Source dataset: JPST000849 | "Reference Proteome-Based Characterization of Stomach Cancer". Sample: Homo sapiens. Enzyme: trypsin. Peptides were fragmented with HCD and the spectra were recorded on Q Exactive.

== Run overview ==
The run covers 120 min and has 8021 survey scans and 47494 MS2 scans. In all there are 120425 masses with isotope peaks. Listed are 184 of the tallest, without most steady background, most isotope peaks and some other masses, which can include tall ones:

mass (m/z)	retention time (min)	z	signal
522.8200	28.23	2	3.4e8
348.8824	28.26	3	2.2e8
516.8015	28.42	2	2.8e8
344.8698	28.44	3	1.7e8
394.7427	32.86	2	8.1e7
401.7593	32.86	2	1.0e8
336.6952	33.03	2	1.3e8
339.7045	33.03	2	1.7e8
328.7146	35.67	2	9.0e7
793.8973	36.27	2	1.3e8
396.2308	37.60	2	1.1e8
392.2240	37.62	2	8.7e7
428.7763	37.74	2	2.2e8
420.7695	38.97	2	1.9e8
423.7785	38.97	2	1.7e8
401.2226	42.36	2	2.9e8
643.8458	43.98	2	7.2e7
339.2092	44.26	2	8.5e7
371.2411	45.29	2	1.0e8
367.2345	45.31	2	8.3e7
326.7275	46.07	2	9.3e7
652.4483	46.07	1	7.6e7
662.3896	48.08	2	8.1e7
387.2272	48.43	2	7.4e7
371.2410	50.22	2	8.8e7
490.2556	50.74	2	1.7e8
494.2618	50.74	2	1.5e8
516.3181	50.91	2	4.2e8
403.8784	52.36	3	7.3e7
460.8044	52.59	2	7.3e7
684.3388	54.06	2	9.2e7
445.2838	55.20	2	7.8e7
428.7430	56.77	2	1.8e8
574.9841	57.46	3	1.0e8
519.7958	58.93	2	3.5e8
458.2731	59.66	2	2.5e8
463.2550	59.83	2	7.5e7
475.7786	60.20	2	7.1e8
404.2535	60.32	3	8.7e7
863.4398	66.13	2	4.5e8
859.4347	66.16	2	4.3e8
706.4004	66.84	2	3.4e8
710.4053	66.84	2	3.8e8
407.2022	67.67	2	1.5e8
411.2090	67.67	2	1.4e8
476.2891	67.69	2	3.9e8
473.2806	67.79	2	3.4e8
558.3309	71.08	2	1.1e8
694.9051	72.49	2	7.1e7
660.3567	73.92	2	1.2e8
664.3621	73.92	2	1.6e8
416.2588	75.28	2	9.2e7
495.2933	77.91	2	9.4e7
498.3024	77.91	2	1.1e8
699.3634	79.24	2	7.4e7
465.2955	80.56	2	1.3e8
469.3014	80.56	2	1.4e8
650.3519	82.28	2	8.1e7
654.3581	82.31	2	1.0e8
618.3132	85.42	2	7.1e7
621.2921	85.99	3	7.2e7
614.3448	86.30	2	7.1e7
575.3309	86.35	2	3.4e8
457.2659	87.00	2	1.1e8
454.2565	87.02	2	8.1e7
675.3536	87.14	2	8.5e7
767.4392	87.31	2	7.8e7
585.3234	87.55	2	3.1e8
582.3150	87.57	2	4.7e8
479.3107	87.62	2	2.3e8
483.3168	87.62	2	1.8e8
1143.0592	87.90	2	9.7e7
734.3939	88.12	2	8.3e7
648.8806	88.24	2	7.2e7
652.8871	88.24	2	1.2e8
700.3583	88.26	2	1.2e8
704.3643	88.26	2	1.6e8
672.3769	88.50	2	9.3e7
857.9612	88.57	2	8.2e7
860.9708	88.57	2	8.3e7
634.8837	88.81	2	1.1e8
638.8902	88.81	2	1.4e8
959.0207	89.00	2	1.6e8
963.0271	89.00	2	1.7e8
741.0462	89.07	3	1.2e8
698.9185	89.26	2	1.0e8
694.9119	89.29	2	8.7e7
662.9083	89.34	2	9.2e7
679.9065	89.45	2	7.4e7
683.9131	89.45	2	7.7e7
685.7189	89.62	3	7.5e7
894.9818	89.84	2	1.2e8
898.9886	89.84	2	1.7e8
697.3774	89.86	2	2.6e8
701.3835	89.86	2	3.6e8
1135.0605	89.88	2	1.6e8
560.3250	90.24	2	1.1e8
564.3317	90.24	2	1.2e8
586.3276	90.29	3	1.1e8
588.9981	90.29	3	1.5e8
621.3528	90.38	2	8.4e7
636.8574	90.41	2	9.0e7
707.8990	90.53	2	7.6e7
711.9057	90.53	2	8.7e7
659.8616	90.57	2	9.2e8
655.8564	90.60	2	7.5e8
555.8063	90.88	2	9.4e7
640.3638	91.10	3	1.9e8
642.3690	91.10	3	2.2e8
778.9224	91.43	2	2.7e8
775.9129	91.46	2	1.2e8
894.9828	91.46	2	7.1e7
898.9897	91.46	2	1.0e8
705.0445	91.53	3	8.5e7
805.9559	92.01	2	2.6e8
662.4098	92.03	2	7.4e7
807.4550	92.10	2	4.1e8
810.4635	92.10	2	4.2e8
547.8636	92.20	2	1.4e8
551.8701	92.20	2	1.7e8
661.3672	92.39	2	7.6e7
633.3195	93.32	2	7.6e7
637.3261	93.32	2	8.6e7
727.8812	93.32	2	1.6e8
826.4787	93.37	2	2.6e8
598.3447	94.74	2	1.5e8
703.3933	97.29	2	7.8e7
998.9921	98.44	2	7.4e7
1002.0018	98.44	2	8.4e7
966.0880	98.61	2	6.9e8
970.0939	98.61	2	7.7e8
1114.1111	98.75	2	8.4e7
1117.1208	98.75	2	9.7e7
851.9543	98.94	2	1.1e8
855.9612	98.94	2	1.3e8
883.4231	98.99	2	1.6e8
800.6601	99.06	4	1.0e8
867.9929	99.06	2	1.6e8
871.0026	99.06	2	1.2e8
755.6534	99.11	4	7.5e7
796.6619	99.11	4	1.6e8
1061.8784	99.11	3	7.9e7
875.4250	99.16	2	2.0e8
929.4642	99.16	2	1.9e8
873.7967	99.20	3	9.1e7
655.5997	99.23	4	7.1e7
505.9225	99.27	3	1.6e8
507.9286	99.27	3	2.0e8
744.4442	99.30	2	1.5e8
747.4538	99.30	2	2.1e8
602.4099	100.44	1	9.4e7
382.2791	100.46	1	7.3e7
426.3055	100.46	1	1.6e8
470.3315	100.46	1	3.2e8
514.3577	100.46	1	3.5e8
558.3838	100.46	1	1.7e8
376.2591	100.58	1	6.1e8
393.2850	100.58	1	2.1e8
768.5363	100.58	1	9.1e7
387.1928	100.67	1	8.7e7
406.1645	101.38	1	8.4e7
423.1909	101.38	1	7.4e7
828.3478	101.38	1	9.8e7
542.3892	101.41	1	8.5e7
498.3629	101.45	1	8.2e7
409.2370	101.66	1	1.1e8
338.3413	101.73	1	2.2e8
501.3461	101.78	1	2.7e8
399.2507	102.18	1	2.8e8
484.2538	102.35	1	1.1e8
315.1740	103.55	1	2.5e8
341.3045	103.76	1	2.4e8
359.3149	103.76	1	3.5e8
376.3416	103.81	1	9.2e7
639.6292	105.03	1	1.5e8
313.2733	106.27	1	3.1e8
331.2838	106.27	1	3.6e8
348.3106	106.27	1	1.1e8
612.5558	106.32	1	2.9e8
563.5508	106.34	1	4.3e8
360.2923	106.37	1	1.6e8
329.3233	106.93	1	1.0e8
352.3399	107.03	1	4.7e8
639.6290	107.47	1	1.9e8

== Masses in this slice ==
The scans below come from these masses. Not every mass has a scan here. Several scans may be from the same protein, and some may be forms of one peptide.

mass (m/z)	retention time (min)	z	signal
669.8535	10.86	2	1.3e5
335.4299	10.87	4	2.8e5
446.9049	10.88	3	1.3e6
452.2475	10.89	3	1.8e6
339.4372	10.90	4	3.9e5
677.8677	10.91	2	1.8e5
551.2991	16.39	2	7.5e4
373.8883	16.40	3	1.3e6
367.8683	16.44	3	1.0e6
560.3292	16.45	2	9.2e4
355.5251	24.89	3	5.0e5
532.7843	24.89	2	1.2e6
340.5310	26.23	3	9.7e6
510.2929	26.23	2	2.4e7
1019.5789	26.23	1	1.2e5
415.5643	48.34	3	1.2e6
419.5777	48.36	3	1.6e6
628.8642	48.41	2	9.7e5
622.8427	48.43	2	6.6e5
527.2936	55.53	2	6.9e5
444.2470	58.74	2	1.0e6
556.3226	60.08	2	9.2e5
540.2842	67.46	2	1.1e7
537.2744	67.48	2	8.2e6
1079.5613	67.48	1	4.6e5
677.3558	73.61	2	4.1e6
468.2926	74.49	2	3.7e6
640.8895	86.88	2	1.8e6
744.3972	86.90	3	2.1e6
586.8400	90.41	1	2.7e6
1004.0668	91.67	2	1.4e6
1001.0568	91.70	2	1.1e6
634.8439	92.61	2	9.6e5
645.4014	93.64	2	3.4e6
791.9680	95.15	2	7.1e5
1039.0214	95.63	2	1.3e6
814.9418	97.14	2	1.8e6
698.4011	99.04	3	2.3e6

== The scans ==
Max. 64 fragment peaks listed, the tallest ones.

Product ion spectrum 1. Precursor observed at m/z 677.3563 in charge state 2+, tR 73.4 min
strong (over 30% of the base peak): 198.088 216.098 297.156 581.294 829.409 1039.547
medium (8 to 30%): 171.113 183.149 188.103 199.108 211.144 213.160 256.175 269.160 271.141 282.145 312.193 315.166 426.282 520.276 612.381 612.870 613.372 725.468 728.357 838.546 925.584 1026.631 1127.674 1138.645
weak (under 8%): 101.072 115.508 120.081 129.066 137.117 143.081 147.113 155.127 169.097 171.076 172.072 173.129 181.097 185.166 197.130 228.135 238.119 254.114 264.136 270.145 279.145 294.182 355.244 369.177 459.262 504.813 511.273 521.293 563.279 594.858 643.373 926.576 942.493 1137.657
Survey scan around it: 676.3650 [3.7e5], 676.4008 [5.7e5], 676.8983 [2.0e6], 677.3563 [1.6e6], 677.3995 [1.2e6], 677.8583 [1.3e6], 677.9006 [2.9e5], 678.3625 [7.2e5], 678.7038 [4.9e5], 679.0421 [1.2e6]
Peptide call: NTVPITFPSSYK (confidence 0.99)
Protein: Melanoma-associated antigen C1 (MAGEC1, O60732)
What each peak is:
1039.547,y9
581.294,y5
198.088,b2-H2O
216.098,b2
297.156,b3-H2O
829.409,y7
183.149,int PI-CO
188.103,a2
728.357,y6
315.166,b3
520.276,y9++
312.193,int PIT
211.144,int PI
942.493,y8
120.081,Imm-F
563.279,y5-H2O
459.262,int PITF
294.182,int PIT-H2O
511.273,y9-H2O++
147.113,y1
197.130,int VP

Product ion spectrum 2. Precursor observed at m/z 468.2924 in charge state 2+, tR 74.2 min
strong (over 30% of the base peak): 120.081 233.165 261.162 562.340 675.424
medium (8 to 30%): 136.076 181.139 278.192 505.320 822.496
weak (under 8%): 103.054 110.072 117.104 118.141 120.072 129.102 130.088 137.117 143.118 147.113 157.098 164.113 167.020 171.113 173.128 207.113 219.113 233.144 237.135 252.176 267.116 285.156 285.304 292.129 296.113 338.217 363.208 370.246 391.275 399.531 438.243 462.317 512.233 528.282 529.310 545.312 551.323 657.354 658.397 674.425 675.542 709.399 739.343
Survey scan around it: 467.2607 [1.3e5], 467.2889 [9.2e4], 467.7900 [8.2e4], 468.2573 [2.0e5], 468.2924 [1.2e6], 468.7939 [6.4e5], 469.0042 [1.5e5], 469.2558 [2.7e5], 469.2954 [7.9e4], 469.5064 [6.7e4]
Peptide call: LFIGNLPR[+6.0201] (confidence 0.99)
Protein: RNA-binding protein 4B (RBM4B, Q9BQ04) (or a close relative)
What each peak is:
675.424,y6
233.165,a2
120.081,Imm-F
562.340,y5
261.162,b2
822.496,y7
278.192,y2
505.320,y4
181.139,y1
285.156,int IGN
658.397,b6
171.113,int IG
391.275,y3
545.312,b5
143.118,int IG-CO
338.217,y6++
164.113,y1-NH3
528.282,b5-NH3

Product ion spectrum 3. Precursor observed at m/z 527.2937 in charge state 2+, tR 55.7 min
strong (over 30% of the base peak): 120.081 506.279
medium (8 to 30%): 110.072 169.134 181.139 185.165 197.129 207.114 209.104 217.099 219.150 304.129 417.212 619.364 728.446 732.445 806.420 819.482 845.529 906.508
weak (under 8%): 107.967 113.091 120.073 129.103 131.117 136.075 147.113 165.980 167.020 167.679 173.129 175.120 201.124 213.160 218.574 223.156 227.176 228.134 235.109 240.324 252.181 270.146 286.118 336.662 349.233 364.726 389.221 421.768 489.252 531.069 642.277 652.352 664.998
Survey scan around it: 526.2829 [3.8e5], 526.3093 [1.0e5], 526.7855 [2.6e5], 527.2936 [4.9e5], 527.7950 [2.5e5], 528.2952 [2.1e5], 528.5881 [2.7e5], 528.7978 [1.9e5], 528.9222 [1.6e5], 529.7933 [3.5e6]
Peptide call: FSSLLPGGNR[+6.0201] (confidence 0.99)
Protein: Snurportin-1 (SNUPN, O95149)
What each peak is:
506.279,y5
120.081,Imm-F
619.364,y6
819.482,y8
304.129,b3-H2O
207.114,a2
732.445,y7
906.508,y9
181.139,y1
217.099,b2-H2O
417.212,b4-H2O
489.252,y5-NH3
235.109,b2
173.129,int SL-CO
201.124,int SL
227.176,int LL

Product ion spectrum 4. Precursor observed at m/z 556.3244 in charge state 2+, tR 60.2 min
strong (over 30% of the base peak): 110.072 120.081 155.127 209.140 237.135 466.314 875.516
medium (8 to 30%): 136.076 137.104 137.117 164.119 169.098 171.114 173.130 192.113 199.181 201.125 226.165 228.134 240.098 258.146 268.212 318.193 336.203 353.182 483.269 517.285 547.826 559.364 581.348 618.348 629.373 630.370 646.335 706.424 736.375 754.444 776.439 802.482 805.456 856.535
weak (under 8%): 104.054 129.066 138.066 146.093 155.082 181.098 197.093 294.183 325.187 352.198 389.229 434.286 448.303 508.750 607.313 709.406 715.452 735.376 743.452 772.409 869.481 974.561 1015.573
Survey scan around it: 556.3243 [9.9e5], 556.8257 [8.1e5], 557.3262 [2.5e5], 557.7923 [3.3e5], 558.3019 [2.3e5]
Peptide call: HVVFYPTLK[+8.0142] (confidence 0.99)
Protein: Chitinase domain-containing protein 1 (CHID1, Q9BWS9)
What each peak is:
110.072,Imm-H
209.140,a2
237.135,b2
466.314,y4
120.081,Imm-F
155.127,y1
875.516,y7
137.117,y1-H2O
136.076,Imm-Y
646.335,b5
318.193,b3-H2O
268.212,y2
629.373,y5
483.269,b4
776.439,y6
336.203,b3
974.561,y8
448.303,y4-H2O

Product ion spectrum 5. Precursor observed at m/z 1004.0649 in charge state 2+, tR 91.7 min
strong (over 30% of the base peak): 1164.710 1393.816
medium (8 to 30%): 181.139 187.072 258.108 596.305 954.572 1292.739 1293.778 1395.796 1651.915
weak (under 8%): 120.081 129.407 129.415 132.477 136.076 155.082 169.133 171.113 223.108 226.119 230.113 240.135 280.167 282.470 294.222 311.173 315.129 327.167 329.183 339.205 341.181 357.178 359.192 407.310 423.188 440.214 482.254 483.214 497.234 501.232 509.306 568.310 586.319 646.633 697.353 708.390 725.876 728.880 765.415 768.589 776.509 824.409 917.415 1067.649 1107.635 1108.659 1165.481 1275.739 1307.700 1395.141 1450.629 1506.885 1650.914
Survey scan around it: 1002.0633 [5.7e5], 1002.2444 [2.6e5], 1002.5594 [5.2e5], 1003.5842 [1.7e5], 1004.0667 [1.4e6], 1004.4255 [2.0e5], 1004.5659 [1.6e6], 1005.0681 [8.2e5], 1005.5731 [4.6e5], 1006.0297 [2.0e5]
Peptide call: GEAVGSITQPLPSSYLIIR[+6.0201] (confidence 0.99)
Protein: Oxysterol-binding protein-related protein 8 (OSBPL8, Q9BZF1)
What each peak is:
1164.710,y10
1393.816,y12
954.572,y8
258.108,b3
187.072,b2
596.305,b7-H2O
181.139,y1
136.076,Imm-Y
1067.649,y9
501.232,b6
1506.885,y13
357.178,b4
329.183,a4
483.214,b6-H2O
294.222,y2
697.353,b8-H2O
1275.739,y11-NH3
339.205,int QPL
359.192,int GSIT
230.113,a3
327.167,int TQP
226.119,int QP
171.113,int AV
407.310,y3

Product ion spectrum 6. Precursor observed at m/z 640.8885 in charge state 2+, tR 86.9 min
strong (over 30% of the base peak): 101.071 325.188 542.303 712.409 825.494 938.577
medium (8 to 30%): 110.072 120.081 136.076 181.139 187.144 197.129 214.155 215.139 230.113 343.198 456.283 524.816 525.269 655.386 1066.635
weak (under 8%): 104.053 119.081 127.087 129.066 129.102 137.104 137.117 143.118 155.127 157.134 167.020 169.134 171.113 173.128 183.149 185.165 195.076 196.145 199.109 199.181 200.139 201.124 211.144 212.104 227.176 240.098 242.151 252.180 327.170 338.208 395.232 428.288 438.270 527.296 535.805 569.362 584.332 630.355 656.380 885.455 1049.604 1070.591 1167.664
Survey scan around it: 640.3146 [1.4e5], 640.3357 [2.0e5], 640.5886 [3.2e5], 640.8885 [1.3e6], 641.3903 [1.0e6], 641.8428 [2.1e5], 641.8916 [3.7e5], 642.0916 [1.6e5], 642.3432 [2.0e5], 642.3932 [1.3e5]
Peptide call: ITQLLGLPTYR[+6.0201] (confidence 0.99)
Protein: Tubulin-specific chaperone D (TBCD, Q9BTW9)
What each peak is:
712.409,y6
825.494,y7
542.303,y4
938.577,y8
325.188,b3-H2O
101.071,Imm-Q
343.198,b3
230.113,int TQ
197.129,b2-H2O
1066.635,y9
456.283,b4
187.144,a2
181.139,y1
524.816,y9-H2O++
655.386,y5
214.155,int QL-CO
136.076,Imm-Y
215.139,b2
183.149,int LP-CO
242.151,int QL
211.144,int LP
227.176,int LL
199.181,int LL-CO
428.288,a4
171.113,int LG
199.109,int PT
438.270,b4-H2O
1049.604,y9-NH3
212.104,int TQ-H2O
143.118,int LG-CO
569.362,b5

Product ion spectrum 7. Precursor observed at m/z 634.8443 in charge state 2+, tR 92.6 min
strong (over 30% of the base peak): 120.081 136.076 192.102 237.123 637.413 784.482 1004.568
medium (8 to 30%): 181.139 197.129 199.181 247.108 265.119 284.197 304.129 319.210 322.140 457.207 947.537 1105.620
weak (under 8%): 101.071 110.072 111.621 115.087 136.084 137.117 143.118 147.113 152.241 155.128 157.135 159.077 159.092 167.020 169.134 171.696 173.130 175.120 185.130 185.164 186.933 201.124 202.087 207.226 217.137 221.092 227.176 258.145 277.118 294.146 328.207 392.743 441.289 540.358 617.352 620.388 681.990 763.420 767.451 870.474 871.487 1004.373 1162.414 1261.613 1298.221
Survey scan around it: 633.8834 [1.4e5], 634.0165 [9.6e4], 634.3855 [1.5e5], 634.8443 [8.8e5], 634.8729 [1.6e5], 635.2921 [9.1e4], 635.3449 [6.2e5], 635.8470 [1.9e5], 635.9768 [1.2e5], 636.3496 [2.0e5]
Peptide call: YTGYFPVIFR[+6.0201] (confidence 0.99)
Protein: Melanoma-associated antigen C1 (MAGEC1, O60732)
What each peak is:
136.076,Imm-Y
1004.568,y8
637.413,y5
784.482,y6
237.123,a2
120.081,Imm-F
304.129,b3-H2O
265.119,b2
1105.620,y9
247.108,b2-H2O
947.537,y7
322.140,b3
181.139,y1
319.210,y5++
197.129,int PV
328.207,y2
294.146,a3
169.134,int PV-CO
540.358,y4
620.388,y5-NH3
441.289,y3
159.077,int TG
221.092,int GY
767.451,y6-NH3
392.743,y6++

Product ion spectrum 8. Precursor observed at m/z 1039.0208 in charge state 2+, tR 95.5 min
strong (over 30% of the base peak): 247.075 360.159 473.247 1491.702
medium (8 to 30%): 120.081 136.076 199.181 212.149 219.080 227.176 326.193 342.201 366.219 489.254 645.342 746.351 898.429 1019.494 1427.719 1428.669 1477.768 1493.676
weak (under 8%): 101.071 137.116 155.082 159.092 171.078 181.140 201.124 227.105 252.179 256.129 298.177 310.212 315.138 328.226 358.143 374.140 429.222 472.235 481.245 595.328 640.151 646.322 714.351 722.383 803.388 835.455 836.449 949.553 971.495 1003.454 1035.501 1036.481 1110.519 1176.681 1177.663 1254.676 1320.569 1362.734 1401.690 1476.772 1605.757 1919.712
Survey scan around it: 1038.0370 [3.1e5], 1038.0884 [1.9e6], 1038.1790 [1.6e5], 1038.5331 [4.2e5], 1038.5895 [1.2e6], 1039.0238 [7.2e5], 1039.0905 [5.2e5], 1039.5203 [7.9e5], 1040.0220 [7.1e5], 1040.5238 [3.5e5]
Peptide call: DMIILPEMVGSM[+15.9949]VGVYNGK[+8.0142] (confidence 0.60); or DMIILPEM[+15.9949]VGSMVGVYNGK[+8.0142] (confidence 0.40)
Positional isomers that this scan does not fully resolve.
Protein: Small ribosomal subunit protein uS19 (RPS15, P62841)
What each peak is (first sequence):
360.159,b3
247.075,b2
1491.702,y14
473.247,b4
227.176,int II
746.351,y14++
136.076,Imm-Y
489.254,y4
645.342,y6
199.181,int II-CO
212.149,y2
219.080,a2
326.193,y3
472.235,y4-NH3
1035.501,y10
358.143,int PEM
227.105,int PE
137.116,y1-H2O

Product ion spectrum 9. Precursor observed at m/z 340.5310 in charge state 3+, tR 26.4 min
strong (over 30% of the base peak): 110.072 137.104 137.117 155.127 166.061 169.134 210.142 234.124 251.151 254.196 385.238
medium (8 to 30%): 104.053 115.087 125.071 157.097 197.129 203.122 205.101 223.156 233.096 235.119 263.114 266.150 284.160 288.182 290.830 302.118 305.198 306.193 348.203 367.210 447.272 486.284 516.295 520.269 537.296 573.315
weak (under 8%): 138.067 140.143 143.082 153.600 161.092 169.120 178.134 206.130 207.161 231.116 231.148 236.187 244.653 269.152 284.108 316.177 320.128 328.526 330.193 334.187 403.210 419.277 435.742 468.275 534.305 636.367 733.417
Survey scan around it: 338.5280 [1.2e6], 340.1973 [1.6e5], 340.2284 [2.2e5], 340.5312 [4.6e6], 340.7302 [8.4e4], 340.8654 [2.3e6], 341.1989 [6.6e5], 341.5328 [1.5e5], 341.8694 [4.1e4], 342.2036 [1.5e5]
Peptide call: IHPVSTMVK[+8.0142] (confidence 0.99)
Protein: L-lactate dehydrogenase B chain (LDHB, P07195)
What each peak is:
251.151,b2
155.127,y1
110.072,Imm-H
254.196,y2
137.117,y1-H2O
169.134,int PV-CO
385.238,y3
104.053,Imm-M
203.122,int MV-CO
486.284,y4
235.119,int HP
447.272,b4
223.156,a2
233.096,int TM
205.101,int TM-CO
573.315,y5
197.129,int PV
516.295,b5-H2O
266.150,int PVS-H2O
348.203,b3
302.118,int STM-H2O
284.160,int PVS
419.277,a4
236.187,y2-H2O
231.116,int MV
334.187,int HPV
468.275,y4-H2O
534.305,b5
320.128,int STM
330.193,b3-H2O

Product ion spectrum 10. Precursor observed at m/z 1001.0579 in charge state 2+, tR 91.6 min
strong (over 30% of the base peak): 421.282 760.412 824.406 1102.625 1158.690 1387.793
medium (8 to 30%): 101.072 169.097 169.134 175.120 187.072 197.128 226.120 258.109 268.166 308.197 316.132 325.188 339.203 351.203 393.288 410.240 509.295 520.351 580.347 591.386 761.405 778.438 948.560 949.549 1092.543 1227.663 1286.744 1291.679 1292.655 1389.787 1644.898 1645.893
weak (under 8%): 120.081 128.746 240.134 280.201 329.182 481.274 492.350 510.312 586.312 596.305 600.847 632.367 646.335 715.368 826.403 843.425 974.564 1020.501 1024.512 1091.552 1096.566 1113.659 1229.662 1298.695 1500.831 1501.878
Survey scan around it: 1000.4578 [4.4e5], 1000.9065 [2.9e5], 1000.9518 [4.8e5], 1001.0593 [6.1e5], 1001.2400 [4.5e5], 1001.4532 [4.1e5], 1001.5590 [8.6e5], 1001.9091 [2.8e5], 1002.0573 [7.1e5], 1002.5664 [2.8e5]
Against scan 5, the neutral mass is about 6.01 Da lighter. Shared peaks include that scan's b2 and b3. Moved by the same mass: that scan's y1 to 175.120, y8 to 948.560, y10 to 1158.690, y12 to 1387.793.
Peptide call: GEAVGSITQPLPSSYLIIR (confidence 0.90)
Protein: Oxysterol-binding protein-related protein 8 (OSBPL8, Q9BZF1)
What each peak is:
1158.690,y10
1387.793,y12
258.109,b3
308.197,int PLP
948.560,y8
1286.744,y11
187.072,b2
339.203,int QPL
101.072,Imm-Q
175.120,y1
596.305,b7-H2O
843.425,b9
826.403,b9-NH3
715.368,b8

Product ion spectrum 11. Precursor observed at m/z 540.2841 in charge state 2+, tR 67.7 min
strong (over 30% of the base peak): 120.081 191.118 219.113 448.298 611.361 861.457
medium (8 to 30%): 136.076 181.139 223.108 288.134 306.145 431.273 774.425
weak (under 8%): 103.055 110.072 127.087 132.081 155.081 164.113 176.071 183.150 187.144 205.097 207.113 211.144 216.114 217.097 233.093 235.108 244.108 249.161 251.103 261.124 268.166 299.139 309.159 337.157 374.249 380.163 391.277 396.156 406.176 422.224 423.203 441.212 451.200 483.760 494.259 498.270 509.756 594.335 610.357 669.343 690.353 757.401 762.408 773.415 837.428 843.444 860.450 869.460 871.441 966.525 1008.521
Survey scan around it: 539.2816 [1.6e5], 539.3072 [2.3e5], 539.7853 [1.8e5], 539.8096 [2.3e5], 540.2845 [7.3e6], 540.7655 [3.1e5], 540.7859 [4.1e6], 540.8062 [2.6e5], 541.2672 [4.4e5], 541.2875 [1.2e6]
Peptide call: AFSYYGPLR[+6.0201] (confidence 0.99)
Protein: Serine/arginine-rich splicing factor 7 (SRSF7, Q16629)
What each peak is:
120.081,Imm-F
861.457,y7
191.118,a2
611.361,y5
448.298,y4
219.113,b2
774.425,y6
136.076,Imm-Y
223.108,int SY-CO
181.139,y1
288.134,b3-H2O
306.145,b3
431.273,y4-NH3
391.277,y3
374.249,y3-NH3
251.103,int SY
594.335,y5-NH3
235.108,int FS
843.444,y7-H2O
207.113,int FS-CO
155.081,int GP
183.150,int PL-CO
422.224,y7-H2O++
211.144,int PL
217.097,int FS-H2O
1008.521,y8
268.166,int GPL
451.200,b4-H2O
757.401,y6-NH3
127.087,int GP-CO
164.113,y1-NH3
233.093,int SY-H2O

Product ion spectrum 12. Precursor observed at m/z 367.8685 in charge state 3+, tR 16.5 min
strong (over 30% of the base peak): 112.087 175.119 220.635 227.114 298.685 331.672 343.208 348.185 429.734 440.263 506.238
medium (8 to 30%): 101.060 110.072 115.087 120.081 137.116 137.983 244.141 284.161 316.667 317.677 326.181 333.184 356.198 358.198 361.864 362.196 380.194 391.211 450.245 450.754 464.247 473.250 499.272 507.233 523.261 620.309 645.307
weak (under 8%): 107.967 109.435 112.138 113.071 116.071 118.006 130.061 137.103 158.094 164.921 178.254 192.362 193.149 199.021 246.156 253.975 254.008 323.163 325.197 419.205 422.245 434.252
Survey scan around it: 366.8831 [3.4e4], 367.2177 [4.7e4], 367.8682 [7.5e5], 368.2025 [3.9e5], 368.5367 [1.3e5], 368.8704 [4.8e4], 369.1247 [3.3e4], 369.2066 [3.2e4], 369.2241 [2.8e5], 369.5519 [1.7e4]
Peptide call: SRFDRPPAR (confidence 0.99)
Protein: Serine/arginine-rich splicing factor 7 (SRSF7, Q16629)
What each peak is:
440.263,y4
175.119,y1
331.672,b5++
343.208,y3
429.734,y7++
298.685,y5++
506.238,b4
227.114,b2-NH3
220.635,y4++
112.087,Imm-R-NH3
120.081,Imm-F
645.307,b5-NH3
362.196,parent-NH3+++
244.141,b2
464.247,b8++
380.194,b6++
499.272,y8-NH3++
361.864,parent-H2O+++
391.211,b3
326.181,y3-NH3
356.198,y6++
158.094,y1-NH3
323.163,b5-NH3++
419.205,int RFD
325.197,y3-H2O
246.156,y2

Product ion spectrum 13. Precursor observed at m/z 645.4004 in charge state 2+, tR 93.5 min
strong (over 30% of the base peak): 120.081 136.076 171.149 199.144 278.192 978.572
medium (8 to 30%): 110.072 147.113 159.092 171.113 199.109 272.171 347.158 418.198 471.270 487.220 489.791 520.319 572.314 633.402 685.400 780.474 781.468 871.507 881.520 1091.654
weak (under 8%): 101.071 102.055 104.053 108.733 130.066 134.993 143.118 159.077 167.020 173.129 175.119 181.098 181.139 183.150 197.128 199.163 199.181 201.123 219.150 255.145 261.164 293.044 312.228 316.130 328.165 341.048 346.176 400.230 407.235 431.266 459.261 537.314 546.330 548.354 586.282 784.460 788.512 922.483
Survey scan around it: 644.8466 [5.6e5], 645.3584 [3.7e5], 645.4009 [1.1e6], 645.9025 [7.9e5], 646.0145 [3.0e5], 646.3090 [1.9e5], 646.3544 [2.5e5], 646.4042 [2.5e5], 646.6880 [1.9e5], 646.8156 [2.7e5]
Peptide call: VVLPTFILEPR[+6.0201] (confidence 0.99)
Protein: Oxysterol-binding protein-related protein 8 (OSBPL8, Q9BZF1)
What each peak is:
978.572,y8
199.144,b2
171.149,a2
278.192,y2
120.081,Imm-F
881.520,y7
780.474,y6
489.791,y8++
633.402,y5
520.319,y4
1091.654,y9
199.109,int PT
171.113,int PT-CO
459.261,int LPTF
546.330,y9++
261.164,y2-NH3
407.235,y3
181.098,int PT-H2O
328.165,int PTF-H2O
346.176,int PTF
312.228,b3
181.139,y1
102.055,Imm-E

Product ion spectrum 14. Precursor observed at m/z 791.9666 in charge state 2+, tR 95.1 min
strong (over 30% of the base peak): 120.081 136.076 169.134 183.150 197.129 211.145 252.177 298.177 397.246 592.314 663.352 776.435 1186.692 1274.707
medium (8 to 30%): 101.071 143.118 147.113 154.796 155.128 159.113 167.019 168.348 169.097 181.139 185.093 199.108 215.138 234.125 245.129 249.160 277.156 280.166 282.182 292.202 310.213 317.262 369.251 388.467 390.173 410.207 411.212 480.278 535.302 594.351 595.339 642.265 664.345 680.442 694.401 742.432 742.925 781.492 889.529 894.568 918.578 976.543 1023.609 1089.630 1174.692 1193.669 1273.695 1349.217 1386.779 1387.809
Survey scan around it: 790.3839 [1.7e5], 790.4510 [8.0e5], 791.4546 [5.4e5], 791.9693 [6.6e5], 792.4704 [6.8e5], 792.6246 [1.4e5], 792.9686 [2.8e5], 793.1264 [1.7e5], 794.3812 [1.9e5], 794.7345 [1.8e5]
Peptide call: VPLSPLSLLAGPADAR[+6.0201] (confidence 0.99)
Protein: CREB-regulated transcription coactivator 2 (CRTC2, Q53ET0)
What each peak is:
1186.692,y12
252.177,y2
298.177,int PLS
197.129,b2
169.134,a2
663.352,y7
592.314,y6
183.150,int PL-CO
211.145,int PL
397.246,b4
776.435,y8
976.543,y10
310.213,b3
280.166,int PLS-H2O
169.097,int PA
889.529,y9
742.432,y15++
185.093,int SP
181.139,y1
1089.630,y11
369.251,a4
535.302,y5
292.202,b3-H2O

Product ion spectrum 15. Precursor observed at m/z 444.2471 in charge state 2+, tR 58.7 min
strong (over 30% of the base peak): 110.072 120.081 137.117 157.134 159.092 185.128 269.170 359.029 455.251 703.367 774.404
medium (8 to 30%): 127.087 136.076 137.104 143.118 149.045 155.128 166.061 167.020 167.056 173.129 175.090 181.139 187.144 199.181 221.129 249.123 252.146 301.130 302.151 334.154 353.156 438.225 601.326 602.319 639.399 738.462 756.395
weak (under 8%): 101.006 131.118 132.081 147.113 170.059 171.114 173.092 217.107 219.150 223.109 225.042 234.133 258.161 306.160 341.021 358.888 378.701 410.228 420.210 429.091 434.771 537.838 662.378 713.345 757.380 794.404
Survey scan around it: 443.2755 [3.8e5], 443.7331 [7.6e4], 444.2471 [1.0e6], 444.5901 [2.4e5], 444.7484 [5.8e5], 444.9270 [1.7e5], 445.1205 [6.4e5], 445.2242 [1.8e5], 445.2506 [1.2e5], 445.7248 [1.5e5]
Peptide call: IATFWNK[+8.0142] (confidence 0.99)
Protein: B-cell receptor-associated protein 29 (BCAP29, Q9UHQ4)
What each peak is:
157.134,a2
269.170,y2
703.367,y5
120.081,Imm-F
774.404,y6
455.251,y3
159.092,Imm-W
185.128,b2
137.117,y1-H2O
221.129,int TF-CO
756.395,y6-H2O
155.128,y1
602.319,y4
301.130,int WN
249.123,int TF
438.225,y3-NH3
252.146,y2-NH3
334.154,int FW
306.160,int FW-CO
378.701,y6-H2O++
173.092,int AT
757.380,y6-NH3

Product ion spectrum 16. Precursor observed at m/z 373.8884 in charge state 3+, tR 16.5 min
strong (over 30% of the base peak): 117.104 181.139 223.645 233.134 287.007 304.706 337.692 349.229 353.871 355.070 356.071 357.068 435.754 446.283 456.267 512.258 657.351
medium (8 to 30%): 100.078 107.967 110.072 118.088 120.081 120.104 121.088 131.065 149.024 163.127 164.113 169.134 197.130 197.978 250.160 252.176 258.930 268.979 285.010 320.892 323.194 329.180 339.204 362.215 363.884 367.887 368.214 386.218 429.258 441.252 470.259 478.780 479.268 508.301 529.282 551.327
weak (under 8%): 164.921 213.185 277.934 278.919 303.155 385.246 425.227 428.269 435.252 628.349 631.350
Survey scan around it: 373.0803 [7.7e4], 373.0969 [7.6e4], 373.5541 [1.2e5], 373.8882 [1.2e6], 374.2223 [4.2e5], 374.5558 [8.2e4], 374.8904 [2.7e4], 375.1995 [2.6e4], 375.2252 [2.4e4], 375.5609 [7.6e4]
Peptide call: SR[+6.0201]FDR[+6.0201]PPAR[+6.0201] (confidence 0.99)
Protein: Serine/arginine-rich splicing factor 7 (SRSF7, Q16629)
What each peak is:
446.283,y4
337.692,b5++
181.139,y1
304.706,y5++
435.754,y7++
349.229,y3
512.258,b4
233.134,b2-NH3
223.645,y4++
657.351,b5-NH3
120.081,Imm-F
368.214,parent-NH3+++
250.160,b2
329.180,b5-NH3++
164.113,y1-NH3
508.301,y8-NH3++
470.259,b8++
429.258,y4-NH3
367.887,parent-H2O+++
362.215,y6++
386.218,b6++
163.127,y1-H2O
252.176,y2
425.227,int R[+6.0201]FD
428.269,y4-H2O

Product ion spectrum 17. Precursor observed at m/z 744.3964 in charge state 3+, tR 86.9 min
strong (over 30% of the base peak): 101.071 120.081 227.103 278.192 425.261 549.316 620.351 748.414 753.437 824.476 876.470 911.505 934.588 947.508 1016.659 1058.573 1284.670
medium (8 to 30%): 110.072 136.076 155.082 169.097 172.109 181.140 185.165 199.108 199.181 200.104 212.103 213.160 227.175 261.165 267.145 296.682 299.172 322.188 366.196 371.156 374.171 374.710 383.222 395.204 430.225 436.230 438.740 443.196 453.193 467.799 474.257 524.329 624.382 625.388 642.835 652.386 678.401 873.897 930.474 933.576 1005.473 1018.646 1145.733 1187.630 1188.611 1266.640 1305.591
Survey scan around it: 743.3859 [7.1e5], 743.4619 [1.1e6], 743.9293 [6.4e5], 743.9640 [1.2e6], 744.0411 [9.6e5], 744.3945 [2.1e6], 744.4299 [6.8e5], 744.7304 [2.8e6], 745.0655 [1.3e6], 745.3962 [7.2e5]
Peptide call: ALHNLAQQAPEFSATQVFPR[+6.0201] (confidence 0.99)
Protein: Tubulin-specific chaperone D (TBCD, Q9BTW9)
What each peak is:
1284.670,y11
227.103,int PE
911.505,y8
947.508,b9
1058.573,y9
101.071,Imm-Q
753.437,y6
620.351,b6
425.261,y3
824.476,y7
278.192,y2
120.081,Imm-F
549.316,b5
748.414,b7
876.470,b8
199.108,int PE-CO
642.835,y11++
524.329,y4
110.072,Imm-H
438.740,b8++
436.230,b4
374.710,b7++
652.386,y5
374.171,int PEF
181.140,y1
261.165,y2-NH3
430.225,b8-NH3++
169.097,int AP
930.474,b9-NH3
474.257,b9++
200.104,int AQ
299.172,int NLA
366.196,b7-NH3++
322.188,b3
172.109,int AQ-CO

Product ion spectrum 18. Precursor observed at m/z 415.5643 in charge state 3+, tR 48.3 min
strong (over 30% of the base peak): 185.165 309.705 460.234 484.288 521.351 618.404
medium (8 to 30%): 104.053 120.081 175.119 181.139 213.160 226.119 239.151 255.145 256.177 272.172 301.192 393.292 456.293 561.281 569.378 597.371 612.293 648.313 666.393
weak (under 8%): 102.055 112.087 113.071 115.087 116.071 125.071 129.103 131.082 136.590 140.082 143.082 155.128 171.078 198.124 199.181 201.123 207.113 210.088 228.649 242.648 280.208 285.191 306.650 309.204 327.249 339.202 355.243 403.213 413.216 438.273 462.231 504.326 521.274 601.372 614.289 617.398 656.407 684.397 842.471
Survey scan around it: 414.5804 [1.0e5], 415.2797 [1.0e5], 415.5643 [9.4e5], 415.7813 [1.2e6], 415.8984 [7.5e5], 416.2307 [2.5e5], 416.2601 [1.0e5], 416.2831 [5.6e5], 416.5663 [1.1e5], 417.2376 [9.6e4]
Peptide call: VRVELSTGMPR (confidence 0.99)
Protein: Serine/arginine-rich splicing factor 7 (SRSF7, Q16629)
What each peak is:
484.288,b4
460.234,y4
272.172,y2
255.145,y2-NH3
561.281,y5
456.293,a4
597.371,b5
175.119,y1
239.151,b2-NH3
666.393,b6-H2O
648.313,y6
104.053,Imm-M
256.177,b2
569.378,a5
403.213,y3
355.243,b3
242.648,b4++
102.055,Imm-E
327.249,a3
112.087,Imm-R-NH3
136.590,y2++
842.471,b8

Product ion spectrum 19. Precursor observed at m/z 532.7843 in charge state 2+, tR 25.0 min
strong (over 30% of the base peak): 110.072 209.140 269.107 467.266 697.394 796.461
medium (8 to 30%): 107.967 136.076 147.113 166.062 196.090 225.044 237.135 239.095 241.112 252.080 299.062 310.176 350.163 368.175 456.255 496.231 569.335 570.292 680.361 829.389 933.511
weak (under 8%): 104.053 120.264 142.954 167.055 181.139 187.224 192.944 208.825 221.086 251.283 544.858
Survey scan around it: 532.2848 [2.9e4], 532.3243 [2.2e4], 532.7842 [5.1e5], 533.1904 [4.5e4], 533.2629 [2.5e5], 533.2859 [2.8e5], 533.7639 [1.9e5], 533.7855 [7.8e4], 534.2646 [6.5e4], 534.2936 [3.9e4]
Peptide call: MHVQLSTSR[+6.0201] (confidence 0.99)
Protein: RNA-binding protein 4B (RBM4B, Q9BQ04) (or a close relative)
What each peak is:
269.107,b2
796.461,y7
110.072,Imm-H
697.394,y6
209.140,int HV-CO
467.266,y8++
237.135,int HV
368.175,b3
496.231,b4
241.112,a2
569.335,y5
933.511,y8
680.361,y6-NH3
350.163,b3-H2O
456.255,y4
181.139,y1
104.053,Imm-M

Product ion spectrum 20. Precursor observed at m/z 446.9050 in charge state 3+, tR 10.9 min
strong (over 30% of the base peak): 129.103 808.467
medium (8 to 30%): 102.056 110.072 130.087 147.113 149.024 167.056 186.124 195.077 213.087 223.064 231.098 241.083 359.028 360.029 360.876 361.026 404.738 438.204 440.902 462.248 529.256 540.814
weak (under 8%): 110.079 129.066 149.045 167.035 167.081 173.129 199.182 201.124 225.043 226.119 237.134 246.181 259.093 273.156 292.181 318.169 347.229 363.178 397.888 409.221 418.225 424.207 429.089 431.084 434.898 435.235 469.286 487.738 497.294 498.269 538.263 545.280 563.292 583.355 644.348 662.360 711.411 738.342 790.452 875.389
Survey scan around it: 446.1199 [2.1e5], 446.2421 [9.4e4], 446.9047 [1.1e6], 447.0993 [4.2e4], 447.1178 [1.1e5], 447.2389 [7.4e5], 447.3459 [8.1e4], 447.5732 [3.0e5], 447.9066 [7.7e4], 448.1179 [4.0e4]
Peptide call: EESGKPGAHVTVK (confidence 0.99)
Protein: Heterogeneous nuclear ribonucleoproteins A2/B1 (HNRNPA2B1, P22626)
What each peak is:
129.103,y1-H2O
808.467,y8
404.738,y8++
110.072,Imm-H
186.124,int GK
440.902,parent-H2O+++
147.113,y1
130.087,y1-NH3
231.098,a2
438.204,b9-H2O++
241.083,b2-H2O
102.056,a1
540.814,y11++
462.248,int PGAHV
360.876,y11+++
347.229,y3
738.342,b8-H2O
292.181,y5++
273.156,int SGK
583.355,y5
246.181,y2
259.093,b2
538.263,b11-H2O++
563.292,int PGAHVT
129.066,int GA
711.411,y7
363.178,int PGAH
237.134,int HV
173.129,int VT-CO
409.221,int AHVT
790.452,y8-H2O
201.124,int VT
487.738,b10-H2O++
226.119,int PGA
497.294,y10++

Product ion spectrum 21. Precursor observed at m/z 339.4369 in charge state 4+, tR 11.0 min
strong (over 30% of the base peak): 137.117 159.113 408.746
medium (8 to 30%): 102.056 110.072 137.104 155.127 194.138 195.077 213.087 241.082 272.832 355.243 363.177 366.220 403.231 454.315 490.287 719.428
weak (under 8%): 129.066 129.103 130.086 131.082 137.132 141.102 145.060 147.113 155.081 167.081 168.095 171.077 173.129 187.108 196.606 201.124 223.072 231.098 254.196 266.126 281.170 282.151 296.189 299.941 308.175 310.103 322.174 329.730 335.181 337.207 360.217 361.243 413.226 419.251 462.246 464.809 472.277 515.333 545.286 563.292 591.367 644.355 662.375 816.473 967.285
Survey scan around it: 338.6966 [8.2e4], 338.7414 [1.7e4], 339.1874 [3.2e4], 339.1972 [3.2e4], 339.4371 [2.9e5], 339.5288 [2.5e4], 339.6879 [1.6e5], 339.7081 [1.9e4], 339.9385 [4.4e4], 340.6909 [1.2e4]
Peptide call: EESGK[+8.0142]PGAHVTVK[+8.0142] (confidence 0.99)
Protein: Heterogeneous nuclear ribonucleoproteins A2/B1 (HNRNPA2B1, P22626)
What each peak is:
137.117,y1-H2O
408.746,y8++
155.127,y1
110.072,Imm-H
366.220,y11+++
102.056,a1
241.082,b2-H2O
454.315,y4
355.243,y3
719.428,y7
272.832,y8+++
363.177,int PGAH
296.189,y5++
563.292,int PGAHVT
360.217,y7++
462.246,int PGAHV
231.098,a2
254.196,y2
591.367,y5
337.207,y10+++
266.126,int GAH
281.170,int SGK[+8.0142]
816.473,y8
335.181,parent-NH3++++

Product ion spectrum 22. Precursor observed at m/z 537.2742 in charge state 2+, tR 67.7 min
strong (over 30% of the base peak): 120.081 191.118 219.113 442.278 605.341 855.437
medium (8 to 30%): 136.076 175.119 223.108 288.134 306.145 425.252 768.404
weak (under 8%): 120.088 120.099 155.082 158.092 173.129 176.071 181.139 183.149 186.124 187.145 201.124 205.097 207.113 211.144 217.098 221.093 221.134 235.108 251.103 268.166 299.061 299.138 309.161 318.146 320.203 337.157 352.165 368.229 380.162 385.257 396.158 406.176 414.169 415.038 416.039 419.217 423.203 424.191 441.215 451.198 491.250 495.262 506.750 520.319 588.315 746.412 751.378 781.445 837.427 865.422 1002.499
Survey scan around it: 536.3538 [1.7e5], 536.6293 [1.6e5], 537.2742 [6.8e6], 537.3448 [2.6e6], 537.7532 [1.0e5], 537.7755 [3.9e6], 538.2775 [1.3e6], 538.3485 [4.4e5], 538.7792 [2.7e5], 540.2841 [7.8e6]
Compared with scan 11, this peptide measures about 6.02 Da lighter. Recurring here: that scan's b2 and b3. Shifted by that mass: that scan's y1 to 175.119, y3 to 385.257, y4 to 442.278, y5 to 605.341, y6 to 768.404.
Peptide call: AFSYYGPLR (confidence 0.99)
Protein: Serine/arginine-rich splicing factor 7 (SRSF7, Q16629)
What each peak is:
120.081,Imm-F
855.437,y7
191.118,a2
605.341,y5
442.278,y4
219.113,b2
768.404,y6
136.076,Imm-Y
223.108,int SY-CO
288.134,b3-H2O
175.119,y1
306.145,b3
425.252,y4-NH3
385.257,y3
368.229,y3-NH3
251.103,int SY
588.315,y5-NH3
235.108,int FS
837.427,y7-H2O
155.082,int GP
207.113,int FS-CO
396.158,int SYY-H2O
419.217,y7-H2O++
451.198,b4-H2O
1002.499,y8
211.144,int PL
183.149,int PL-CO
751.378,y6-NH3
414.169,int SYY
268.166,int GPL
158.092,y1-NH3
217.098,int FS-H2O
318.146,int YGP
221.093,int YG

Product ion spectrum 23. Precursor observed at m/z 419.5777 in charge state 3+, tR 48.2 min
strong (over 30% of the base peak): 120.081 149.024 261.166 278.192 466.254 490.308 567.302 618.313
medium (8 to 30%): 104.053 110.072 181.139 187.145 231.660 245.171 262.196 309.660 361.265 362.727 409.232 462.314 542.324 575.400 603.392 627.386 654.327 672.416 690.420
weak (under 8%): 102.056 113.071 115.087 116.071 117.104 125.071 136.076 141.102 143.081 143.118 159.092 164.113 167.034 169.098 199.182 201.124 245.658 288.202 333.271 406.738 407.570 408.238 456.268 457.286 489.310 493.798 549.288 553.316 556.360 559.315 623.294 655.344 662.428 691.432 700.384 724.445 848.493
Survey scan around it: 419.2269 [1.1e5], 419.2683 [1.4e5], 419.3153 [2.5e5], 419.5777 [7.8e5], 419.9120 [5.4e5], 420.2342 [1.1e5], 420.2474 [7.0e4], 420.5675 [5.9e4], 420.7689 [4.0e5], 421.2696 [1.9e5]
Peptide call: VR[+6.0201]VELSTGMPR[+6.0201] (confidence 0.99)
Protein: Serine/arginine-rich splicing factor 7 (SRSF7, Q16629)
What each peak is:
490.308,b4
466.254,y4
278.192,y2
567.302,y5
261.166,y2-NH3
603.392,b5
672.416,b6-H2O
181.139,y1
462.314,a4
409.232,y3
262.196,b2
245.171,b2-NH3
104.053,Imm-M
575.400,a5
690.420,b6
361.265,b3
164.113,y1-NH3
333.271,a3
201.124,int LS
102.056,Imm-E
245.658,b4++
549.288,y5-H2O
848.493,b8
662.428,a6

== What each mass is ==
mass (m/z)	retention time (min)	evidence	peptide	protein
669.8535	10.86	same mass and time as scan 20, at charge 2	EESGKPGAHVTVK	HNRNPA2B1
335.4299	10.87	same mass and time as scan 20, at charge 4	EESGKPGAHVTVK	HNRNPA2B1
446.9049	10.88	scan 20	EESGKPGAHVTVK	HNRNPA2B1
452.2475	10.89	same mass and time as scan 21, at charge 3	EESGK[+8.0142]PGAHVTVK[+8.0142]	HNRNPA2B1
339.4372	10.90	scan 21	EESGK[+8.0142]PGAHVTVK[+8.0142]	HNRNPA2B1
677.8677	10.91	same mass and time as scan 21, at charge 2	EESGK[+8.0142]PGAHVTVK[+8.0142]	HNRNPA2B1
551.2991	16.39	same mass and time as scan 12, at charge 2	SRFDRPPAR	SRSF7
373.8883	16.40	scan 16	SR[+6.0201]FDR[+6.0201]PPAR[+6.0201]	SRSF7
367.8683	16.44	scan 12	SRFDRPPAR	SRSF7
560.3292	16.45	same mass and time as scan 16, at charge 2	SR[+6.0201]FDR[+6.0201]PPAR[+6.0201]	SRSF7
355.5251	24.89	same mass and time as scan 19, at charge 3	MHVQLSTSR[+6.0201]	RBM4B (or a close relative)
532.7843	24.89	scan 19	MHVQLSTSR[+6.0201]	RBM4B (or a close relative)
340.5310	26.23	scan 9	IHPVSTMVK[+8.0142]	LDHB
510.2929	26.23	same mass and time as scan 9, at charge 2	IHPVSTMVK[+8.0142]	LDHB
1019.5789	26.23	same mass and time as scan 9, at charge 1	IHPVSTMVK[+8.0142]	LDHB
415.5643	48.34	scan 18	VRVELSTGMPR	SRSF7
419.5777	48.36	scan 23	VR[+6.0201]VELSTGMPR[+6.0201]	SRSF7
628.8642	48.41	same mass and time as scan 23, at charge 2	VR[+6.0201]VELSTGMPR[+6.0201]	SRSF7
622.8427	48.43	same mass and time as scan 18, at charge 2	VRVELSTGMPR	SRSF7
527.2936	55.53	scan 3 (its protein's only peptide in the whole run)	FSSLLPGGNR[+6.0201]	SNUPN (rests on one peptide)
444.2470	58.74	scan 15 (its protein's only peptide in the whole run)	IATFWNK[+8.0142]	BCAP29 (rests on one peptide)
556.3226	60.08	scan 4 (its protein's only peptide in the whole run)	HVVFYPTLK[+8.0142]	CHID1 (rests on one peptide)
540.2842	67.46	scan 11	AFSYYGPLR[+6.0201]	SRSF7
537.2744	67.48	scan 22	AFSYYGPLR	SRSF7
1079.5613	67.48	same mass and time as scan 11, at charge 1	AFSYYGPLR[+6.0201]	SRSF7
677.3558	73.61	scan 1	NTVPITFPSSYK	MAGEC1
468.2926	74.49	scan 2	LFIGNLPR[+6.0201]	RBM4B (or a close relative)
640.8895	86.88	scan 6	ITQLLGLPTYR[+6.0201]	TBCD
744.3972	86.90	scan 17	ALHNLAQQAPEFSATQVFPR[+6.0201]	TBCD
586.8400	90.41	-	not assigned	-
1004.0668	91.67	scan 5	GEAVGSITQPLPSSYLIIR[+6.0201]	OSBPL8
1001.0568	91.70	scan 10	GEAVGSITQPLPSSYLIIR	OSBPL8
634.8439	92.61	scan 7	YTGYFPVIFR[+6.0201]	MAGEC1
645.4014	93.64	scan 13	VVLPTFILEPR[+6.0201]	OSBPL8
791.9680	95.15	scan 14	VPLSPLSLLAGPADAR[+6.0201]	CRTC2
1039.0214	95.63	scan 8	DMIILPEMVGSM[+15.9949]VGVYNGK[+8.0142] (site uncertain)	RPS15
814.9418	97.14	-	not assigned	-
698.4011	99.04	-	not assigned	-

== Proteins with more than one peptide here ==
- Scans 1 and 7: 2 peptides of Melanoma-associated antigen C1 (MAGEC1, O60732). These scans cover residues 942-951 and 1093-1104 of its 1142 residues.
- Scans 2 and 19: 2 peptides of RNA-binding protein 4B (RBM4B, Q9BQ04). These scans cover residues 4-11 and 141-149 of its 359 residues. Each could also come from a close relative.
- Scans 5, 10 and 13: 2 peptides of Oxysterol-binding protein-related protein 8 (OSBPL8, Q9BZF1). These scans cover residues 228-246 and 423-433 of its 889 residues.
- Scans 6 and 17: 2 peptides of Tubulin-specific chaperone D (TBCD, Q9BTW9). These scans cover residues 586-605 and 969-979 of its 1192 residues.
- Scans 11, 12, 16, 18, 22 and 23: 3 peptides of Serine/arginine-rich splicing factor 7 (SRSF7, Q16629). These scans cover residues 30-38, 77-87 and 89-97 of its 238 residues.